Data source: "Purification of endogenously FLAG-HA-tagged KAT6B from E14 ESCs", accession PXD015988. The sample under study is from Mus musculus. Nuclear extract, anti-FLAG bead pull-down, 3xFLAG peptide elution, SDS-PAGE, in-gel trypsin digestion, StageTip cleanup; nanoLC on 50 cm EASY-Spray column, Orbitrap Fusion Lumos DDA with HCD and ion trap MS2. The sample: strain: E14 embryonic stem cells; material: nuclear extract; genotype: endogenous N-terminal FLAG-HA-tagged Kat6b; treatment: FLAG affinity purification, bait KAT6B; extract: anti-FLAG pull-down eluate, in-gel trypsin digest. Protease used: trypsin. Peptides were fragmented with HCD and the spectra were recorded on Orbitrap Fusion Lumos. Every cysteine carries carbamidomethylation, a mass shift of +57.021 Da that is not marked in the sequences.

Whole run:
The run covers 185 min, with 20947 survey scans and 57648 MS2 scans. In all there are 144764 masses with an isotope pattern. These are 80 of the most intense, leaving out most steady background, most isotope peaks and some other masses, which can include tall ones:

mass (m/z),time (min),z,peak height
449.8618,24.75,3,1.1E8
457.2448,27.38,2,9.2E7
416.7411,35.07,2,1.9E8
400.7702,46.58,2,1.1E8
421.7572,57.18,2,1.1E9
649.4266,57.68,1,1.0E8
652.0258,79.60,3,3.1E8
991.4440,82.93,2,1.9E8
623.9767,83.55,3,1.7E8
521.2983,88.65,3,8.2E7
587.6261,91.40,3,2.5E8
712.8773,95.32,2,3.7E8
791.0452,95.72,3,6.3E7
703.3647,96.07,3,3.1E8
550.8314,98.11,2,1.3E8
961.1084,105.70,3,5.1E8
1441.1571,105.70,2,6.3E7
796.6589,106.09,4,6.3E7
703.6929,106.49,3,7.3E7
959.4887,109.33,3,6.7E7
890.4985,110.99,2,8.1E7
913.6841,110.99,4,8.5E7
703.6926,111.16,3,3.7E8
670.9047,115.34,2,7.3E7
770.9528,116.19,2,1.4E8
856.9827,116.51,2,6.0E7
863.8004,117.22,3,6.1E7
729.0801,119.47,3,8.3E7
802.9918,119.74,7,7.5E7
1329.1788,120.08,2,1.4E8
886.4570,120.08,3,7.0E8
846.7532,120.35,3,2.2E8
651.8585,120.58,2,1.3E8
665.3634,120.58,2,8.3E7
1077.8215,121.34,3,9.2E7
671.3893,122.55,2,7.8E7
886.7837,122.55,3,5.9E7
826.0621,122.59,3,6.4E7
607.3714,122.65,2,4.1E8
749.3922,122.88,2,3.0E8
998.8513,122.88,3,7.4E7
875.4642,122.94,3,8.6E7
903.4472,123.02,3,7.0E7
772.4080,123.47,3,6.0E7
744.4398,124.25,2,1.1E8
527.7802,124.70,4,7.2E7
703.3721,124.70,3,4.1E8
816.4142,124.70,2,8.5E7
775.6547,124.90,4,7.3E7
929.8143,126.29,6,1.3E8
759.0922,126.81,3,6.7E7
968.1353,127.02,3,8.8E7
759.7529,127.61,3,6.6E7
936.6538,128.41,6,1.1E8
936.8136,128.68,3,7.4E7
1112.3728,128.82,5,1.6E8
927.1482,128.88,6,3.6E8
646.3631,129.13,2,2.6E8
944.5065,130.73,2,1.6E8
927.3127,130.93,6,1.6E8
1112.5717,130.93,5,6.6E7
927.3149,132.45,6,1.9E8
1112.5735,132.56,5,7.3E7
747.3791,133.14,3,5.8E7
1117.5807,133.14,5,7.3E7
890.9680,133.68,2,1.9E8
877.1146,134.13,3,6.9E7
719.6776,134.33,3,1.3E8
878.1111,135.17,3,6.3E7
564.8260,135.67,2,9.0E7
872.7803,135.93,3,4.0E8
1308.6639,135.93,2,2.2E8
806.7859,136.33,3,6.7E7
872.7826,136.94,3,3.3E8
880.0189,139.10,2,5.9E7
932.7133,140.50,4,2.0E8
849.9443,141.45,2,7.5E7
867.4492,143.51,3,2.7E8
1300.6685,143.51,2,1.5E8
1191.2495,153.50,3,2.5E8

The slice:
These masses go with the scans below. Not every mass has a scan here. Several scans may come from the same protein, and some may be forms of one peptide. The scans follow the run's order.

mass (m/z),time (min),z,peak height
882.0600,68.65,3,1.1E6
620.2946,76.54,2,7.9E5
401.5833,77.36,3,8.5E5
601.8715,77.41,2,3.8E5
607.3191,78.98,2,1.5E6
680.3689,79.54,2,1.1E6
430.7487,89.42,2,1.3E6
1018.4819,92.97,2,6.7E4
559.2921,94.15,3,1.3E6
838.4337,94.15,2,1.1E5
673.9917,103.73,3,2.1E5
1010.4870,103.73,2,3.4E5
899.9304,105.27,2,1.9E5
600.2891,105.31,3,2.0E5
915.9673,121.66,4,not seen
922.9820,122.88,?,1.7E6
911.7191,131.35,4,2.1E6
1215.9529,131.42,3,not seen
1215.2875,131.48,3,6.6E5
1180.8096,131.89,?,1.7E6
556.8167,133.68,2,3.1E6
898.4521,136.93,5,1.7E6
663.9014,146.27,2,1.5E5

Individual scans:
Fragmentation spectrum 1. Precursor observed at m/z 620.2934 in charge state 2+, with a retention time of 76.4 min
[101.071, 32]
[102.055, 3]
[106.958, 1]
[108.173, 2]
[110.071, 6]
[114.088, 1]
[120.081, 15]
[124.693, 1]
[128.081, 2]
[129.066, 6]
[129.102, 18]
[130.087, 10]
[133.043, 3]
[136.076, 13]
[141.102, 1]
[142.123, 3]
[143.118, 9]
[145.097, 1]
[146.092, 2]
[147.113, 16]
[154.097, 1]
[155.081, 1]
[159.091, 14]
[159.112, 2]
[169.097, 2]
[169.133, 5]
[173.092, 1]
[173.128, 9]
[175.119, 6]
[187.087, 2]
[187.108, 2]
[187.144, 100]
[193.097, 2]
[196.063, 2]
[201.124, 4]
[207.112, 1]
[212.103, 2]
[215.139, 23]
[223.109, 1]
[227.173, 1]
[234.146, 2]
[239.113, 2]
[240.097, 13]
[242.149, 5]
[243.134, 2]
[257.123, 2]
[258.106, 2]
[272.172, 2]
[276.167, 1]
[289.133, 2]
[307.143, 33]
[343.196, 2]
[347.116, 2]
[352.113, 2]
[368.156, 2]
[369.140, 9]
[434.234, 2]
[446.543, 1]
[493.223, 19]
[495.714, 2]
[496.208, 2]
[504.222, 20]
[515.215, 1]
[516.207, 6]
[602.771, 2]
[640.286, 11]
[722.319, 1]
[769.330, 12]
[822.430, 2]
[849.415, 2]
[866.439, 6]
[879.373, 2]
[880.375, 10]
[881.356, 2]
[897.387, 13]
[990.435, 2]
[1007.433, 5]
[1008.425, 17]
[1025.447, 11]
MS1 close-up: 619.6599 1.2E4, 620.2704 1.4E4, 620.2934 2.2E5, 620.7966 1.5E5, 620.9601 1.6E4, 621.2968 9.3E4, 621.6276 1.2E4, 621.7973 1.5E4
Suggested sequence: TLQQEFWCK (confidence 0.99)
Source protein: Nuclear pore complex protein Nup160 (Nup160, Q9Z0W3)
Fragment matches: 101.071 is imm. Q, 102.055 is imm. E, 120.081 is imm. F, 129.102 is y1-H2O, 130.087 is y1-NH3, 133.043 is imm. C(cam), 147.113 is y1, 159.091 is imm. W, 187.144 is a2, 215.139 is b2, 240.097 is int(QE-H2O), 242.149 is int(LQ), 257.123 is int(QQ), 258.106 is int(QE), 289.133 is y2-H2O, 307.143 is y2, 343.196 is b3, 347.116 is int(WC), 493.223 is y3, 504.222 is y7-H2O²⁺, 640.286 is y4, 769.330 is y5, 879.373 is y6-H2O, 880.375 is y6-NH3, 897.387 is y6, 1007.433 is y7-H2O, 1008.425 is y7-NH3, 1025.447 is y7

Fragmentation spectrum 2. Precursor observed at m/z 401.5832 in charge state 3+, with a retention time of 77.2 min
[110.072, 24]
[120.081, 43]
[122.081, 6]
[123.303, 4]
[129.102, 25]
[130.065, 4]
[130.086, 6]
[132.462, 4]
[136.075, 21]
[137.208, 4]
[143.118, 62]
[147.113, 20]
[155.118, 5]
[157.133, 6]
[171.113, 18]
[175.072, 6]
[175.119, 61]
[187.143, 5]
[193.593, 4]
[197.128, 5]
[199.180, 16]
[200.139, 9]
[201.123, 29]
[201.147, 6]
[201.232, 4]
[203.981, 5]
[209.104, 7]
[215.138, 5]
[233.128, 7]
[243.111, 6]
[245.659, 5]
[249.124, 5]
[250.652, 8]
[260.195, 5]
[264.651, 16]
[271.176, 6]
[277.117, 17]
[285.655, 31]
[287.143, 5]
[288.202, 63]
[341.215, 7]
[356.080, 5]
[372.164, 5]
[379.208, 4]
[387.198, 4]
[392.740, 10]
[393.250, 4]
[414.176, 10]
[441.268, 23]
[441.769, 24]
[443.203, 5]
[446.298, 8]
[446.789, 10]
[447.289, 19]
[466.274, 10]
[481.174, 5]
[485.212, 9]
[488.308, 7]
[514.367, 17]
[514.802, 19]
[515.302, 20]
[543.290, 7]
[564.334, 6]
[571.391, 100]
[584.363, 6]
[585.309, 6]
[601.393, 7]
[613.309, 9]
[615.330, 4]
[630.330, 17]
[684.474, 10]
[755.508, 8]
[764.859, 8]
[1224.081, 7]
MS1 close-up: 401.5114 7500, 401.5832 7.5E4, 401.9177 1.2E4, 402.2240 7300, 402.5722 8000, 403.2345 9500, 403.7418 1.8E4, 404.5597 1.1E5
Suggested sequence: NPVHAIGLLIR (confidence 0.99)
Source protein: Nuclear pore complex protein Nup160 (Nup160, Q9Z0W3)
Fragment matches: 110.072 is imm. H, 175.119 is y1, 201.147 is y3²⁺, 271.176 is y2-NH3, 288.202 is y2, 379.208 is int(HAIG), 446.789 is y8²⁺, 514.367 is y4, 571.391 is y5, 615.330 is b6-NH3, 684.474 is y6, 755.508 is y7

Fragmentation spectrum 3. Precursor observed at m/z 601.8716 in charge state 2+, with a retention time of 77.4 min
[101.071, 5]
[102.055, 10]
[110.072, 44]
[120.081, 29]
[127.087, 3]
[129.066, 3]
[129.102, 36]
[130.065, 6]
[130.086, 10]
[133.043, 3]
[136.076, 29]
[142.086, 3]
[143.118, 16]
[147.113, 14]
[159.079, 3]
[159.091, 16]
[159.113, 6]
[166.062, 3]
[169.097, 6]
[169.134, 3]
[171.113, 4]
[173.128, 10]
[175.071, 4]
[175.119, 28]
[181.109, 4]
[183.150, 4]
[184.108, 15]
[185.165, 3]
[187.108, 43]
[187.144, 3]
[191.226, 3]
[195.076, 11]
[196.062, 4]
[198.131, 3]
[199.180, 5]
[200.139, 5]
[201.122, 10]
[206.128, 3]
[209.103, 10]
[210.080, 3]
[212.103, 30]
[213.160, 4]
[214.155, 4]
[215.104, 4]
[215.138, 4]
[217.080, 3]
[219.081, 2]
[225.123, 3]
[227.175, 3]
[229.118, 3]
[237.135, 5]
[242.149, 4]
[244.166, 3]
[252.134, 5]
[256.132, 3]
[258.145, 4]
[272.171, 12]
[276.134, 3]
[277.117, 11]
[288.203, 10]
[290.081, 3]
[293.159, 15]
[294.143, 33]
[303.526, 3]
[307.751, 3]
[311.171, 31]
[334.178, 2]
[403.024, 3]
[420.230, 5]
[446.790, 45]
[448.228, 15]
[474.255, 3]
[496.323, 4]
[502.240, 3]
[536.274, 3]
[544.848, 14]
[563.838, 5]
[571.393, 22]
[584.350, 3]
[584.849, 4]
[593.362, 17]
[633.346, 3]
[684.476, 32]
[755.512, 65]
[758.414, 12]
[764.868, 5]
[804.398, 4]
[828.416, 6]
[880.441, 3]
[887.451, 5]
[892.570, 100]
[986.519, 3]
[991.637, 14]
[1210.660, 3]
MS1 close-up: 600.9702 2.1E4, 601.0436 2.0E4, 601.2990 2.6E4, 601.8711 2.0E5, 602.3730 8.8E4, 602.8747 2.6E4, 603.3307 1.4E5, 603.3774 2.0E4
Same neutral mass as scan 2, in a different charge state and at about the same time. The peaks in common include that scan's y1, y2, y5, y6, y7 and y8²⁺.
Suggested sequence: NPVHAIGLLIR (confidence 0.99)
Source protein: Nuclear pore complex protein Nup160 (Nup160, Q9Z0W3)
Fragment matches: 110.072 is imm. H, 143.118 is int(IG-CO), 171.113 is int(IG), 175.119 is y1, 181.109 is int(HA-CO), 184.108 is a2, 195.076 is b2-NH3, 199.180 is int(LL-CO), 209.103 is int(HA), 212.103 is b2, 227.175 is int(LL), 237.135 is int(VH), 242.149 is int(AIG), 288.203 is y2, 293.159 is b3-H2O, 294.143 is b3-NH3, 311.171 is b3, 446.790 is y8²⁺, 448.228 is b4, 496.323 is y9²⁺, 502.240 is b5-NH3, 544.848 is y10²⁺, 571.393 is y5, 593.362 is prec-NH3²⁺, 684.476 is y6, 755.512 is y7, 892.570 is y8, 991.637 is y9

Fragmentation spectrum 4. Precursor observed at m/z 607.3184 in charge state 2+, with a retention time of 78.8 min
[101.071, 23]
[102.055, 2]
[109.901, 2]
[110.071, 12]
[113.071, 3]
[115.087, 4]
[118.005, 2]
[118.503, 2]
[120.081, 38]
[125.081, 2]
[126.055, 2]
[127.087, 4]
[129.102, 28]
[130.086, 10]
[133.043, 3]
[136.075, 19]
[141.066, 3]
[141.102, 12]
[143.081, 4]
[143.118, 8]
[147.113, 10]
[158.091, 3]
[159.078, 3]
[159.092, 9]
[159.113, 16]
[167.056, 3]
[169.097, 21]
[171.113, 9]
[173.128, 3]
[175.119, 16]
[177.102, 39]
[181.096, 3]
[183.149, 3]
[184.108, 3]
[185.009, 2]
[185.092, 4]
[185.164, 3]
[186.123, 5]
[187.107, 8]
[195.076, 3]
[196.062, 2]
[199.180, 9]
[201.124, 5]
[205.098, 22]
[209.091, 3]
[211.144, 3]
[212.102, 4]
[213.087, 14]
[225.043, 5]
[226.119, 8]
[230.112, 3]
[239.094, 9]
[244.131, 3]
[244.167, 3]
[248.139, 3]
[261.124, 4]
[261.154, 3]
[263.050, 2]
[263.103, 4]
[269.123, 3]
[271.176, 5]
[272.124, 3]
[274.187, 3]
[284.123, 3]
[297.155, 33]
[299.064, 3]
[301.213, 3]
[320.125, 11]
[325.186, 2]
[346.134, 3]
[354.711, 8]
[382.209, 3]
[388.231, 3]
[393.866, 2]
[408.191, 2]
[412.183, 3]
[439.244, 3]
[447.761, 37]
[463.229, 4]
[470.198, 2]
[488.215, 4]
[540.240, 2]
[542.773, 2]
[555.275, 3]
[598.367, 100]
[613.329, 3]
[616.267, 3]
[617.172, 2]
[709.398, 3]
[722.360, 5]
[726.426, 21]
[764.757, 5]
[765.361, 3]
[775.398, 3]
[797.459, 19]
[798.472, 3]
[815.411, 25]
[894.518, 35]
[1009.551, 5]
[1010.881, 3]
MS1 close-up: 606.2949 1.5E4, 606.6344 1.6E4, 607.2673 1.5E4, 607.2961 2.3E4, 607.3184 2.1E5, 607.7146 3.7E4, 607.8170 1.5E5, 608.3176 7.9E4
Suggested sequence: GFDPAQPLNVR (confidence 0.99)
Source protein: Nuclear pore complex protein Nup160 (Nup160, Q9Z0W3)
Fragment matches: 101.071 is imm. Q, 120.081 is imm. F, 141.102 is int(PA-CO), 158.091 is y1-NH3, 169.097 is int(PA), 175.119 is y1, 177.102 is a2, 183.149 is int(PL-CO), 185.092 is int(DP-CO), 205.098 is b2, 211.144 is int(PL), 213.087 is int(DP), 226.119 is int(QP), 263.103 is int(FD), 274.187 is y2, 284.123 is int(DPA), 297.155 is int(PAQ), 320.125 is b3, 325.186 is int(PLN), 388.231 is y3, 412.183 is int(DPAQ), 439.244 is y8-NH3²⁺, 447.761 is y8²⁺, 470.198 is b5-H2O, 488.215 is b5, 598.367 is y5, 616.267 is b6, 709.398 is y6-NH3, 726.426 is y6, 797.459 is y7, 894.518 is y8, 1009.551 is y9

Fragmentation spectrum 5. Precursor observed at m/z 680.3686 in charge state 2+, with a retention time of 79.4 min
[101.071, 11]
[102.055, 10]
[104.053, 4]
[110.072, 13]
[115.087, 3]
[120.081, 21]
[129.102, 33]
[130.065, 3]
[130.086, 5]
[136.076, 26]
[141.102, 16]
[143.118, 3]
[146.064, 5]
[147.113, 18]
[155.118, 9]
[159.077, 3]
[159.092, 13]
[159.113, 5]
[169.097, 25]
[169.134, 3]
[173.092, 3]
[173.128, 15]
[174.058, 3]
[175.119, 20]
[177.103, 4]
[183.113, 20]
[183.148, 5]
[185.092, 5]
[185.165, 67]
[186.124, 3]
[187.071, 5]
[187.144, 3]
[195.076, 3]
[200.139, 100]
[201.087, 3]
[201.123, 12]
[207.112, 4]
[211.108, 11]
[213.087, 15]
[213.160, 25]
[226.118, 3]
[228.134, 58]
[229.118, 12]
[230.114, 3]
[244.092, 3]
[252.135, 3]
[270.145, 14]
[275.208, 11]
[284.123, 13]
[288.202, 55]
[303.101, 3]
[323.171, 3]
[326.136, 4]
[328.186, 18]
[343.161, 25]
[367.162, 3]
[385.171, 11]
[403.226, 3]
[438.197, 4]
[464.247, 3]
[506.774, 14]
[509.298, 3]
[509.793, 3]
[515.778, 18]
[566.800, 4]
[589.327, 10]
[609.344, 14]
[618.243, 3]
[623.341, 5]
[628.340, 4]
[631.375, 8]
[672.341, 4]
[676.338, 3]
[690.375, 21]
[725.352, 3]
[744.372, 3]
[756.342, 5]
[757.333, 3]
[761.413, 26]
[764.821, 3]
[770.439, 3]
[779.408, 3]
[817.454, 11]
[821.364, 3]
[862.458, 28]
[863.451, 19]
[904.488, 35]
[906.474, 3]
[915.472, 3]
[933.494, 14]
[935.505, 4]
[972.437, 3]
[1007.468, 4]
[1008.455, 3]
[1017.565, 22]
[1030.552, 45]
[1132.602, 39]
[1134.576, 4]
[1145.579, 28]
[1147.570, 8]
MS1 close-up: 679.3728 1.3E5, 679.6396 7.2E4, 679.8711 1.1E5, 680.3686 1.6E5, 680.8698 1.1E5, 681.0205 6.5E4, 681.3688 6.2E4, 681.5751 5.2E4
Suggested sequence: NLDLSWNELKK (confidence 0.99)
Source protein: Nuclear pore complex protein Nup160 (Nup160, Q9Z0W3)
Fragment matches: 102.055 is imm. E, 129.102 is y1-H2O, 130.086 is y1-NH3, 147.113 is y1, 159.092 is imm. W, 200.139 is a2, 211.108 is b2-NH3, 228.134 is b2, 275.208 is y2, 326.136 is b3-NH3, 343.161 is b3, 566.800 is y9²⁺, 623.341 is y10²⁺, 631.375 is y5, 817.454 is y6, 904.488 is y7, 972.437 is b8, 1017.565 is y8, 1132.602 is y9

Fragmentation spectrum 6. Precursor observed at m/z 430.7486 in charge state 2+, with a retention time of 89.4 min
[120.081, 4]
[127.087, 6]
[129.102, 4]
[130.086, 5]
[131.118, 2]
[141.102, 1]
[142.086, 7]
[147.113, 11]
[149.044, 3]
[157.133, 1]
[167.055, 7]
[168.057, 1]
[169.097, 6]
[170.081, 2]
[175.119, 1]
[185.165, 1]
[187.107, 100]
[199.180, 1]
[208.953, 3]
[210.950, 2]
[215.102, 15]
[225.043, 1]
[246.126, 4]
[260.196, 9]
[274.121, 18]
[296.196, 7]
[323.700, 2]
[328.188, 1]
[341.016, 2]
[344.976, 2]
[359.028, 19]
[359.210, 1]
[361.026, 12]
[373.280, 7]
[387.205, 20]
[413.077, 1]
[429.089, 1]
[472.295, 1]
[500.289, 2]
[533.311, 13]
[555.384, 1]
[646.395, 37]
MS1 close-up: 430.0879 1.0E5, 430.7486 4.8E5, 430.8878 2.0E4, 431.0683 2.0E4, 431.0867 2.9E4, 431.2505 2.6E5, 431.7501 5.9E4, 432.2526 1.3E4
Suggested sequence: DVLCLIK (confidence 0.99)
Source protein: Nuclear pore complex protein Nup160 (Nup160, Q9Z0W3)
Fragment matches: 129.102 is y1-H2O, 130.086 is y1-NH3, 147.113 is y1, 187.107 is a2, 215.102 is b2, 246.126 is int(LC-CO), 260.196 is y2, 274.121 is int(LC), 323.700 is y5²⁺, 328.188 is b3, 373.280 is y3, 387.205 is int(LCL), 500.289 is int(LCLI), 533.311 is y4, 646.395 is y5

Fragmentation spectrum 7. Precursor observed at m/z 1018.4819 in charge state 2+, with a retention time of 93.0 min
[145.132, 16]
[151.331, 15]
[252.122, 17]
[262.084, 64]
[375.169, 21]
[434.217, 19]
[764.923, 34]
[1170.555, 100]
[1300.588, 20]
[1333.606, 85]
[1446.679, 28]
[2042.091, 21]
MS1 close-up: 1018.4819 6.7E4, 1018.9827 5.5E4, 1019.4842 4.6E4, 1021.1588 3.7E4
Suggested sequence: M(ox)NLSQLYGSSTAGYIVCR (confidence 0.90)
Source protein: Nuclear pore complex protein Nup160 (Nup160, Q9Z0W3)
Fragment matches: 262.084 is b2, 375.169 is b3, 434.217 is y3, 1170.555 is y11, 1333.606 is y12, 1446.679 is y13

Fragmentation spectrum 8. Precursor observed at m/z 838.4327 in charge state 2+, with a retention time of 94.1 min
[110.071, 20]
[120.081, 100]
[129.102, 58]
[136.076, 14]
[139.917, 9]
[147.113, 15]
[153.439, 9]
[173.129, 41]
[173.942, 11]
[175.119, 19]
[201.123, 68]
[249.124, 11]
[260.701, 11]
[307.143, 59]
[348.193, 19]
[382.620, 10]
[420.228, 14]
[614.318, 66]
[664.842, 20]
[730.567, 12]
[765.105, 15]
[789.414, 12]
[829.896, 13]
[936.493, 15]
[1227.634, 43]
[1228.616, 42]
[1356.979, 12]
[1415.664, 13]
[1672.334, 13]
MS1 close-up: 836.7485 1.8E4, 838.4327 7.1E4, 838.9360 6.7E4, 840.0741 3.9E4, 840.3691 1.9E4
Suggested sequence: SLFTPGHFINAALCK (confidence 0.99)
Source protein: Nuclear pore complex protein Nup160 (Nup160, Q9Z0W3)
Fragment matches: 110.071 is imm. H, 120.081 is imm. F, 129.102 is y1-H2O, 147.113 is y1, 173.129 is a2, 201.123 is b2, 249.124 is int(FT), 307.143 is y2, 348.193 is b3, 420.228 is y3, 614.318 is y11²⁺, 664.842 is y12²⁺, 936.493 is y8, 1227.634 is y11

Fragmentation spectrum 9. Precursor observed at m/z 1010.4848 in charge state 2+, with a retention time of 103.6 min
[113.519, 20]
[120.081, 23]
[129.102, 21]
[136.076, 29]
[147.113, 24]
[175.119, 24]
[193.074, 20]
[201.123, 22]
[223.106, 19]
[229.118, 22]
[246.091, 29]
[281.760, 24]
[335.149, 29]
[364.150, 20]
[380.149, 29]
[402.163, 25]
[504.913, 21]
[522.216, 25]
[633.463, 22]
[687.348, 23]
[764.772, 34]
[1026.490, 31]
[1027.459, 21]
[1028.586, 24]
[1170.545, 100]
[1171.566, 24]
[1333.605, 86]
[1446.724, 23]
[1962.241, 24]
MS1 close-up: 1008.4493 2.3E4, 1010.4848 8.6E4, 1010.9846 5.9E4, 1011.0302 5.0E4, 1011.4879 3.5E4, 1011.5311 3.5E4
Compared with scan 7, this peptide measures about 15.99 Da lighter. The peaks in common include that scan's y11 and y12. Moved by the same mass: that scan's b2 to 246.091.
Suggested sequence: MNLSQLYGSSTAGYIVCR (confidence 0.90)
Source protein: Nuclear pore complex protein Nup160 (Nup160, Q9Z0W3)
Fragment matches: 136.076 is imm. Y, 175.119 is y1, 201.123 is int(LS), 246.091 is b2, 335.149 is y2, 687.348 is b6, 1026.490 is y9, 1170.545 is y11, 1333.605 is y12, 1446.724 is y13

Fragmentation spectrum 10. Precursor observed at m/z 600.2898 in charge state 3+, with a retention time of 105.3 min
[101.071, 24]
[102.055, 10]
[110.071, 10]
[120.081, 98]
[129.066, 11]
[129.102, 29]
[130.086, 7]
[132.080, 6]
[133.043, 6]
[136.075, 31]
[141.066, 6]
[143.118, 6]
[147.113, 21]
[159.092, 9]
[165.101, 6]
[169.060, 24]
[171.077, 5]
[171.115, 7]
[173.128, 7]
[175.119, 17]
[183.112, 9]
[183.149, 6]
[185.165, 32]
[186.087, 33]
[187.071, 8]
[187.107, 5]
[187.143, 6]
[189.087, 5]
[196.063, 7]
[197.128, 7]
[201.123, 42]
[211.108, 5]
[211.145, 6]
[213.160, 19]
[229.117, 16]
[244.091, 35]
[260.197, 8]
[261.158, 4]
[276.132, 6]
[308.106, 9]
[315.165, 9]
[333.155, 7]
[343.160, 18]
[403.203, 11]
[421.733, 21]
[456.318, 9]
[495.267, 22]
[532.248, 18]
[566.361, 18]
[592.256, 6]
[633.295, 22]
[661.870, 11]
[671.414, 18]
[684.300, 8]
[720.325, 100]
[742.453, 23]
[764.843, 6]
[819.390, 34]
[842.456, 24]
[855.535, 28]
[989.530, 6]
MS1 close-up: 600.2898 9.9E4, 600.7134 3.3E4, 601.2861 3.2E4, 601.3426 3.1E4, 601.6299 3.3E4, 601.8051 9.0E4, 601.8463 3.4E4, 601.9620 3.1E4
Suggested sequence: GQFCVFQLVSTENNR (confidence 0.99)
Source protein: Nuclear pore complex protein Nup160 (Nup160, Q9Z0W3)
Fragment matches: 101.071 is imm. Q, 102.055 is imm. E, 120.081 is imm. F, 133.043 is imm. C(cam), 169.060 is b2-NH3, 175.119 is y1, 186.087 is b2, 333.155 is b3, 403.203 is y3, 532.248 is y4, 592.256 is b5, 633.295 is y5, 720.325 is y6, 819.390 is y7

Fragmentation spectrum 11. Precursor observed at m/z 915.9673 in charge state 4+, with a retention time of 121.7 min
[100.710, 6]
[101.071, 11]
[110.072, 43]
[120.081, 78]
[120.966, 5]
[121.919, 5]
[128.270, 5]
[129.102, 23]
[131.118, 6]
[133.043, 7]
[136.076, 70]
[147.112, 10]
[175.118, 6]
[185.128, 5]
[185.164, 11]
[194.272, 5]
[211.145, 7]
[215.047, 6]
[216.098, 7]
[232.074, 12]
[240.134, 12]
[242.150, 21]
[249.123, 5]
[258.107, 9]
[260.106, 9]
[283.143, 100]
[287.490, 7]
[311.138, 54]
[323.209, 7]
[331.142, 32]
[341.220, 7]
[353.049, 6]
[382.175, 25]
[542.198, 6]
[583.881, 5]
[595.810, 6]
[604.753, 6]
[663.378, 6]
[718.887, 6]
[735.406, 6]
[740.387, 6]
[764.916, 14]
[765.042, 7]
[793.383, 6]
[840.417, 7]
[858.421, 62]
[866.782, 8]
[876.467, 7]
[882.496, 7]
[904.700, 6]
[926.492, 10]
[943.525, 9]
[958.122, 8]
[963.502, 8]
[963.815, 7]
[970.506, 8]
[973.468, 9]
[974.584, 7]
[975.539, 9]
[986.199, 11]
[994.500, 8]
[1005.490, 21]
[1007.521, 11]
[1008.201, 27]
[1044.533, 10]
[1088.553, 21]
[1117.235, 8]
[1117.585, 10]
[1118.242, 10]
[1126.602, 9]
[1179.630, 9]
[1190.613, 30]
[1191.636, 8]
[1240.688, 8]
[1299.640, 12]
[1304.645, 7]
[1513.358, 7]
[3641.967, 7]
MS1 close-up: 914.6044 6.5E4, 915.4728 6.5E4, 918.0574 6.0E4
Suggested sequence: FYACVLQYQEALSHPLALHLN(deam)PVTNM(ox)VCLLK as its M+1 isotope (confidence 0.55) / FYACVLQYQEALSHPLALHLNPVTNM(ox)VCLLK as its M+2 isotope (confidence 0.25)
Source protein: Nuclear pore complex protein Nup160 (Nup160, Q9Z0W3)
Fragment matches under the best match: 101.071 is imm. Q, 110.072 is imm. H, 120.081 is imm. F, 129.102 is y1-H2O, 133.043 is imm. C(cam), 136.076 is imm. Y, 147.112 is y1, 185.128 is int(AL), 216.098 is int(TN), 232.074 is int(AC), 242.150 is int(LQ), 258.107 is int(QE), 260.106 is int(CV), 283.143 is a2, 311.138 is b2, 331.142 is int(ACV), 382.175 is b3, 542.198 is b4, 595.810 is y10²⁺, 943.525 is y17-CH4SO²⁺, 975.539 is y17²⁺, 994.500 is y8, 1117.235 is y29³⁺, 1179.630 is y21²⁺, 1190.613 is y10

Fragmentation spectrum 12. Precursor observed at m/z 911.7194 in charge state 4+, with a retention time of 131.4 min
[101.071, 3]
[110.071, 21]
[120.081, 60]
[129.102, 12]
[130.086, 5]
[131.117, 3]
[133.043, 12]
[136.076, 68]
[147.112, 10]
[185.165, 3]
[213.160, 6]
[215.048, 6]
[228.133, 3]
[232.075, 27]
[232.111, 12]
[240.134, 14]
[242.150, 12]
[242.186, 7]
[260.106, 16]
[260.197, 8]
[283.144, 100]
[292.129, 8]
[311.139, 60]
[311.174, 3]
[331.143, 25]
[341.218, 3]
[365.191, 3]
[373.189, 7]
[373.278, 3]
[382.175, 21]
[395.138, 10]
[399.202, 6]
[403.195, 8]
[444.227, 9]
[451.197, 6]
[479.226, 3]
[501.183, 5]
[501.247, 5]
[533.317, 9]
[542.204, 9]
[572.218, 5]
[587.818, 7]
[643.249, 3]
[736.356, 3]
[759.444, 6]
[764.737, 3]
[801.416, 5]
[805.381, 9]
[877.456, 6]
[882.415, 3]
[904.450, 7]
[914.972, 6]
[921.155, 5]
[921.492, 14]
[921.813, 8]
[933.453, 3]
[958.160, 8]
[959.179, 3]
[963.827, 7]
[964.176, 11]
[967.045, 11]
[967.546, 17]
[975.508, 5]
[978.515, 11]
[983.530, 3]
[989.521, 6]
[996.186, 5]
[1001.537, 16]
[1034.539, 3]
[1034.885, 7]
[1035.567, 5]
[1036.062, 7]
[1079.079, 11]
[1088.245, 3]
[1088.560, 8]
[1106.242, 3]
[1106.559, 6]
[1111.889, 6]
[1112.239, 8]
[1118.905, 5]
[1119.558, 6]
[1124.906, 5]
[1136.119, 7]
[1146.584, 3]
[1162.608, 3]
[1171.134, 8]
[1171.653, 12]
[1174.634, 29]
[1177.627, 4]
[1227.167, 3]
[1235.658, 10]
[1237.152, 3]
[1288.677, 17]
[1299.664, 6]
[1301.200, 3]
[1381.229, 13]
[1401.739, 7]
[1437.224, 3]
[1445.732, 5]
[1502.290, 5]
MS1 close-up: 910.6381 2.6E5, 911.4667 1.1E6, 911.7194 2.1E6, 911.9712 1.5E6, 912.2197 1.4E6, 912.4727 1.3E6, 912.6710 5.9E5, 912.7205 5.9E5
Suggested sequence: FYACVLQYQEALSHPLALHLNPVTNMVCLLK as its M+1 isotope (confidence 0.85)
Source protein: Nuclear pore complex protein Nup160 (Nup160, Q9Z0W3)
Fragment matches: 101.071 is imm. Q, 110.071 is imm. H, 120.081 is imm. F, 129.102 is y1-H2O, 130.086 is y1-NH3, 133.043 is imm. C(cam), 136.076 is imm. Y, 147.112 is y1, 185.165 is int(VL-CO), 213.160 is int(VL), 228.133 is int(LN), 232.075 is int(AC), 232.111 is int(CV-CO), 242.150 is int(LQ), 242.186 is y2-H2O, 260.106 is int(CV), 260.197 is y2, 283.144 is a2, 292.129 is int(QY), 311.139 is b2, 331.143 is int(ACV), 341.218 is int(VLQ), 365.191 is int(HLN), 373.189 is int(CVL), 373.278 is y3, 382.175 is b3, 395.138 is int(YAC), 444.227 is int(ACVL), 501.247 is int(CVLQ), 533.317 is y4, 542.204 is b4, 587.818 is y10²⁺, 736.356 is b6-H2O, 877.456 is y7, 882.415 is b7, 921.155 is y24³⁺, 921.492 is y24³⁺ iso1, 963.827 is y25³⁺, 967.045 is y17²⁺, 967.546 is y17²⁺ iso1, 978.515 is y8, 1001.537 is y26³⁺, 1034.539 is y27³⁺, 1035.567 is y18²⁺, 1036.062 is y18²⁺ iso1, 1079.079 is y19²⁺, 1171.134 is y21²⁺, 1174.634 is y10, 1227.167 is y22-NH3²⁺, 1235.658 is y22²⁺, 1288.677 is y11, 1381.229 is y24²⁺, 1401.739 is y12

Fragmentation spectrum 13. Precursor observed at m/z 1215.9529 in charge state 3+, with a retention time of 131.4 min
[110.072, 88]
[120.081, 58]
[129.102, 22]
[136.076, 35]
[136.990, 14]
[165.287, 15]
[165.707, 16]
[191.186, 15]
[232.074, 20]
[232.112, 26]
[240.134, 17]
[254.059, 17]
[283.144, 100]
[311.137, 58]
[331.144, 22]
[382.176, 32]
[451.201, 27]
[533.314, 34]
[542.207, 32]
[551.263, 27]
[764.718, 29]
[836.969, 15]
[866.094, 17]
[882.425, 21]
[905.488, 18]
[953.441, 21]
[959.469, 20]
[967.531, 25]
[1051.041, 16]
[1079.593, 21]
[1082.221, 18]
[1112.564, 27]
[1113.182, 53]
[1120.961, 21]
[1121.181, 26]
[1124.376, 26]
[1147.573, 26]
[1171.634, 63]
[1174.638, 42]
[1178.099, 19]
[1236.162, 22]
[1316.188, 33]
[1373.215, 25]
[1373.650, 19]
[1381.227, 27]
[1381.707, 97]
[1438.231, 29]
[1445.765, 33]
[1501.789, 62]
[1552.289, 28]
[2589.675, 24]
Suggested sequence: FYACVLQYQEALSHPLALHLN(deam)PVTNMVCLLK as its M+2 isotope (confidence 0.90)
Source protein: Nuclear pore complex protein Nup160 (Nup160, Q9Z0W3)
Fragment matches: 110.072 is imm. H, 120.081 is imm. F, 129.102 is y1-H2O, 136.076 is imm. Y, 232.074 is int(AC), 283.144 is a2, 311.137 is b2, 331.144 is int(ACV), 382.176 is b3, 533.314 is y4, 542.207 is b4, 882.425 is b7, 967.531 is y17²⁺, 1079.593 is y19²⁺, 1112.564 is b19-H2O²⁺, 1171.634 is y21²⁺, 1174.638 is y10, 1178.099 is b20²⁺, 1236.162 is y22²⁺, 1373.215 is y24-NH3²⁺, 1381.707 is y24²⁺, 1445.765 is y25²⁺

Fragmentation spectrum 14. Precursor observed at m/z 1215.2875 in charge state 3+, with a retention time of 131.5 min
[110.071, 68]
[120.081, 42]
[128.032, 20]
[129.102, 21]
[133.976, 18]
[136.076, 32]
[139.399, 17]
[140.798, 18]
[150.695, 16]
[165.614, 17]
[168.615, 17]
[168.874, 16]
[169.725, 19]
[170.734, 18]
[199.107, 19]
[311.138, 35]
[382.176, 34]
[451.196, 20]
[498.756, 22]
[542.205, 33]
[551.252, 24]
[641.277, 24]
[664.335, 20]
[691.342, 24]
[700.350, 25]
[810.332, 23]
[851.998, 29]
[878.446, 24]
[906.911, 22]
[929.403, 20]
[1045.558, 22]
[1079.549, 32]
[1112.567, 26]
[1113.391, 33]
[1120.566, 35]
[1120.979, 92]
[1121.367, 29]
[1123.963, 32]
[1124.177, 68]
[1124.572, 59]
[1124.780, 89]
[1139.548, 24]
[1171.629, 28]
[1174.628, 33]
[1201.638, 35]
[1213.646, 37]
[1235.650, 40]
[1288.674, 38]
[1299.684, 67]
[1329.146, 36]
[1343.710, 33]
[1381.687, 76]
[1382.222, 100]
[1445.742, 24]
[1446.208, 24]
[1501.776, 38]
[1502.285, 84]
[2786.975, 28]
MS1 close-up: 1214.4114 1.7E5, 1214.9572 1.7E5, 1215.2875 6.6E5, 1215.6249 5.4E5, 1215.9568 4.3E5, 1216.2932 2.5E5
Suggested sequence: FYACVLQ(deam)YQEALSHPLALHLNPVTNMVCLLK (confidence 0.60) / FYACVLQYQEALSHPLALHLNPVTNMVCLLK as its M+1 isotope (confidence 0.15) / FYACVLQYQ(deam)EALSHPLALHLNPVTNMVCLLK (confidence 0.10)
Source protein: Nuclear pore complex protein Nup160 (Nup160, Q9Z0W3)
Fragment matches under the best match: 110.071 is imm. H, 120.081 is imm. F, 129.102 is y1-H2O, 136.076 is imm. Y, 311.138 is b2, 382.176 is b3, 542.205 is b4, 641.277 is b5, 1174.628 is y10, 1235.650 is y22²⁺, 1288.674 is y11, 1299.684 is y23²⁺, 1445.742 is y25²⁺, 1502.285 is y26²⁺

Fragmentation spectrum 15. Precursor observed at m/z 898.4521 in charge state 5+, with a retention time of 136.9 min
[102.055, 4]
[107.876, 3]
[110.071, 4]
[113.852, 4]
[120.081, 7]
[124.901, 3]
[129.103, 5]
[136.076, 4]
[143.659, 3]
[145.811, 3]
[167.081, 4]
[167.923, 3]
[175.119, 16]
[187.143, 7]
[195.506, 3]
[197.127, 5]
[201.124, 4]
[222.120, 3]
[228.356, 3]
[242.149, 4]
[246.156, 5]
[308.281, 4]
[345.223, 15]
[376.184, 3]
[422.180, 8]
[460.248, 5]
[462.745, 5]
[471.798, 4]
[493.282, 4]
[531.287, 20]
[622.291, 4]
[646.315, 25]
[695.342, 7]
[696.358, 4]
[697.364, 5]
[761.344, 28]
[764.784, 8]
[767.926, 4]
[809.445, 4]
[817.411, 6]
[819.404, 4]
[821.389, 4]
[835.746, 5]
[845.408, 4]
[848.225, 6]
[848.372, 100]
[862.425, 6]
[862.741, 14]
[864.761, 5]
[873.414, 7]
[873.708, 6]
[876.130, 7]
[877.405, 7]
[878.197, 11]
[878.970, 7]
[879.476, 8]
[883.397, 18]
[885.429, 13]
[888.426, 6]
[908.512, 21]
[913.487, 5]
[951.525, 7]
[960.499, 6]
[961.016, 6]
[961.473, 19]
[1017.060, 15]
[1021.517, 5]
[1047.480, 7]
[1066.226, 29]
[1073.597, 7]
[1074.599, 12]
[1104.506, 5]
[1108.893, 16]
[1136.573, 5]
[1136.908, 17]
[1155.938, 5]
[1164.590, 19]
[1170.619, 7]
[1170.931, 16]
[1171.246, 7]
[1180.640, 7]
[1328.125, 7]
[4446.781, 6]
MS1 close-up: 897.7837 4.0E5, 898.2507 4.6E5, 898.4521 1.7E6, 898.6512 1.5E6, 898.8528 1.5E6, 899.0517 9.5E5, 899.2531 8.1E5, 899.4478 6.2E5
Suggested sequence: KGYLSFLVPSSLVDHLYLLPDEHLLTEDETTISDDADVAR as its M+1 isotope (confidence 0.90)
Source protein: Nuclear pore complex protein Nup160 (Nup160, Q9Z0W3)
Fragment matches: 102.055 is imm. E, 110.071 is imm. H, 120.081 is imm. F, 136.076 is imm. Y, 175.119 is y1, 197.127 is int(VP), 201.124 is int(LS), 222.120 is y4-NH3²⁺, 246.156 is y2, 345.223 is y3, 460.248 is y4, 531.287 is y5, 646.315 is y6, 696.358 is b6, 697.364 is b6 iso1, 761.344 is y7, 809.445 is b7, 848.372 is y8, 878.970 is b16²⁺, 879.476 is b16²⁺ iso1, 908.512 is b8, 951.525 is b17-H2O²⁺, 960.499 is b17²⁺, 961.473 is y9, 1017.060 is b18²⁺, 1073.597 is b19²⁺, 1074.599 is b10-H2O, 1108.893 is b29³⁺, 1170.619 is b21-H2O²⁺

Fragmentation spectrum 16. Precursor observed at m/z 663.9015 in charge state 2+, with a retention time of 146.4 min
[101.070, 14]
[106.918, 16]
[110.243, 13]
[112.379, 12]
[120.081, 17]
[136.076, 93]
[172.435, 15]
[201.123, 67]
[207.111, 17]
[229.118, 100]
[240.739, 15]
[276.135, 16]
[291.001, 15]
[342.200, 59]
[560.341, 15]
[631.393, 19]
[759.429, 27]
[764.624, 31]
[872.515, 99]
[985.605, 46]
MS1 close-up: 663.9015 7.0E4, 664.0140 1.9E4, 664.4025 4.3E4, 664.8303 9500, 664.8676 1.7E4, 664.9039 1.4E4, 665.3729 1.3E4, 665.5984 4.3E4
Suggested sequence: DLLILQ(deam)QLLTR (confidence 0.50) / DLLILQQ(deam)LLTR (confidence 0.35)
Source protein: Nuclear pore complex protein Nup160 (Nup160, Q9Z0W3)
Fragment matches under the best match: 101.070 is imm. Q, 201.123 is a2, 229.118 is b2, 342.200 is b3, 759.429 is y6, 872.515 is y7, 985.605 is y8

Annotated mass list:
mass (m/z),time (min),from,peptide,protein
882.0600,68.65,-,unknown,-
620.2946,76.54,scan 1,TLQQEFWCK,Nup160
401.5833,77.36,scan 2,NPVHAIGLLIR,Nup160
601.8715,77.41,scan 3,NPVHAIGLLIR,Nup160
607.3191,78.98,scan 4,GFDPAQPLNVR,Nup160
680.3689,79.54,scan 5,NLDLSWNELKK,Nup160
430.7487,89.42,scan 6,DVLCLIK,Nup160
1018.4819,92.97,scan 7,M(ox)NLSQLYGSSTAGYIVCR,Nup160
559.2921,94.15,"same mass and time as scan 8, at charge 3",SLFTPGHFINAALCK,Nup160
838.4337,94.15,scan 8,SLFTPGHFINAALCK,Nup160
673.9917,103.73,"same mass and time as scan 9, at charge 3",MNLSQLYGSSTAGYIVCR,Nup160
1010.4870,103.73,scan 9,MNLSQLYGSSTAGYIVCR,Nup160
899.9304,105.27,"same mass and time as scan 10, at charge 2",GQFCVFQLVSTENNR,Nup160
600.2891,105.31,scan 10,GQFCVFQLVSTENNR,Nup160
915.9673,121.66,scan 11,FYACVLQYQEALSHPLALHLN(deam)PVTNM(ox)VCLLK as its M+1 isotope (uncertain),Nup160
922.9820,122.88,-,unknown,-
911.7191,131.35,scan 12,FYACVLQYQEALSHPLALHLNPVTNMVCLLK as its M+1 isotope,Nup160
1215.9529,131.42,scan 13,FYACVLQYQEALSHPLALHLN(deam)PVTNMVCLLK as its M+2 isotope,Nup160
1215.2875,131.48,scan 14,FYACVLQ(deam)YQEALSHPLALHLNPVTNMVCLLK (uncertain),Nup160
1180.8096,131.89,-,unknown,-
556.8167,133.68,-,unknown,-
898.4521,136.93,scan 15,KGYLSFLVPSSLVDHLYLLPDEHLLTEDETTISDDADVAR as its M+1 isotope,Nup160
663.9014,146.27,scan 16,DLLILQ(deam)QLLTR (site uncertain),Nup160

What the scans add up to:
- Scans 1, 2, 3, 4, 5, 6, 7, 8, 9, 10, 11, 12, 13, 14, 15 and 16: 11 peptides of Nuclear pore complex protein Nup160 (Nup160, Q9Z0W3). These scans cover residues 332-346, 426-440, 452-462, 488-574, 633-643, 656-684 and 699-709 of its 1402 residues.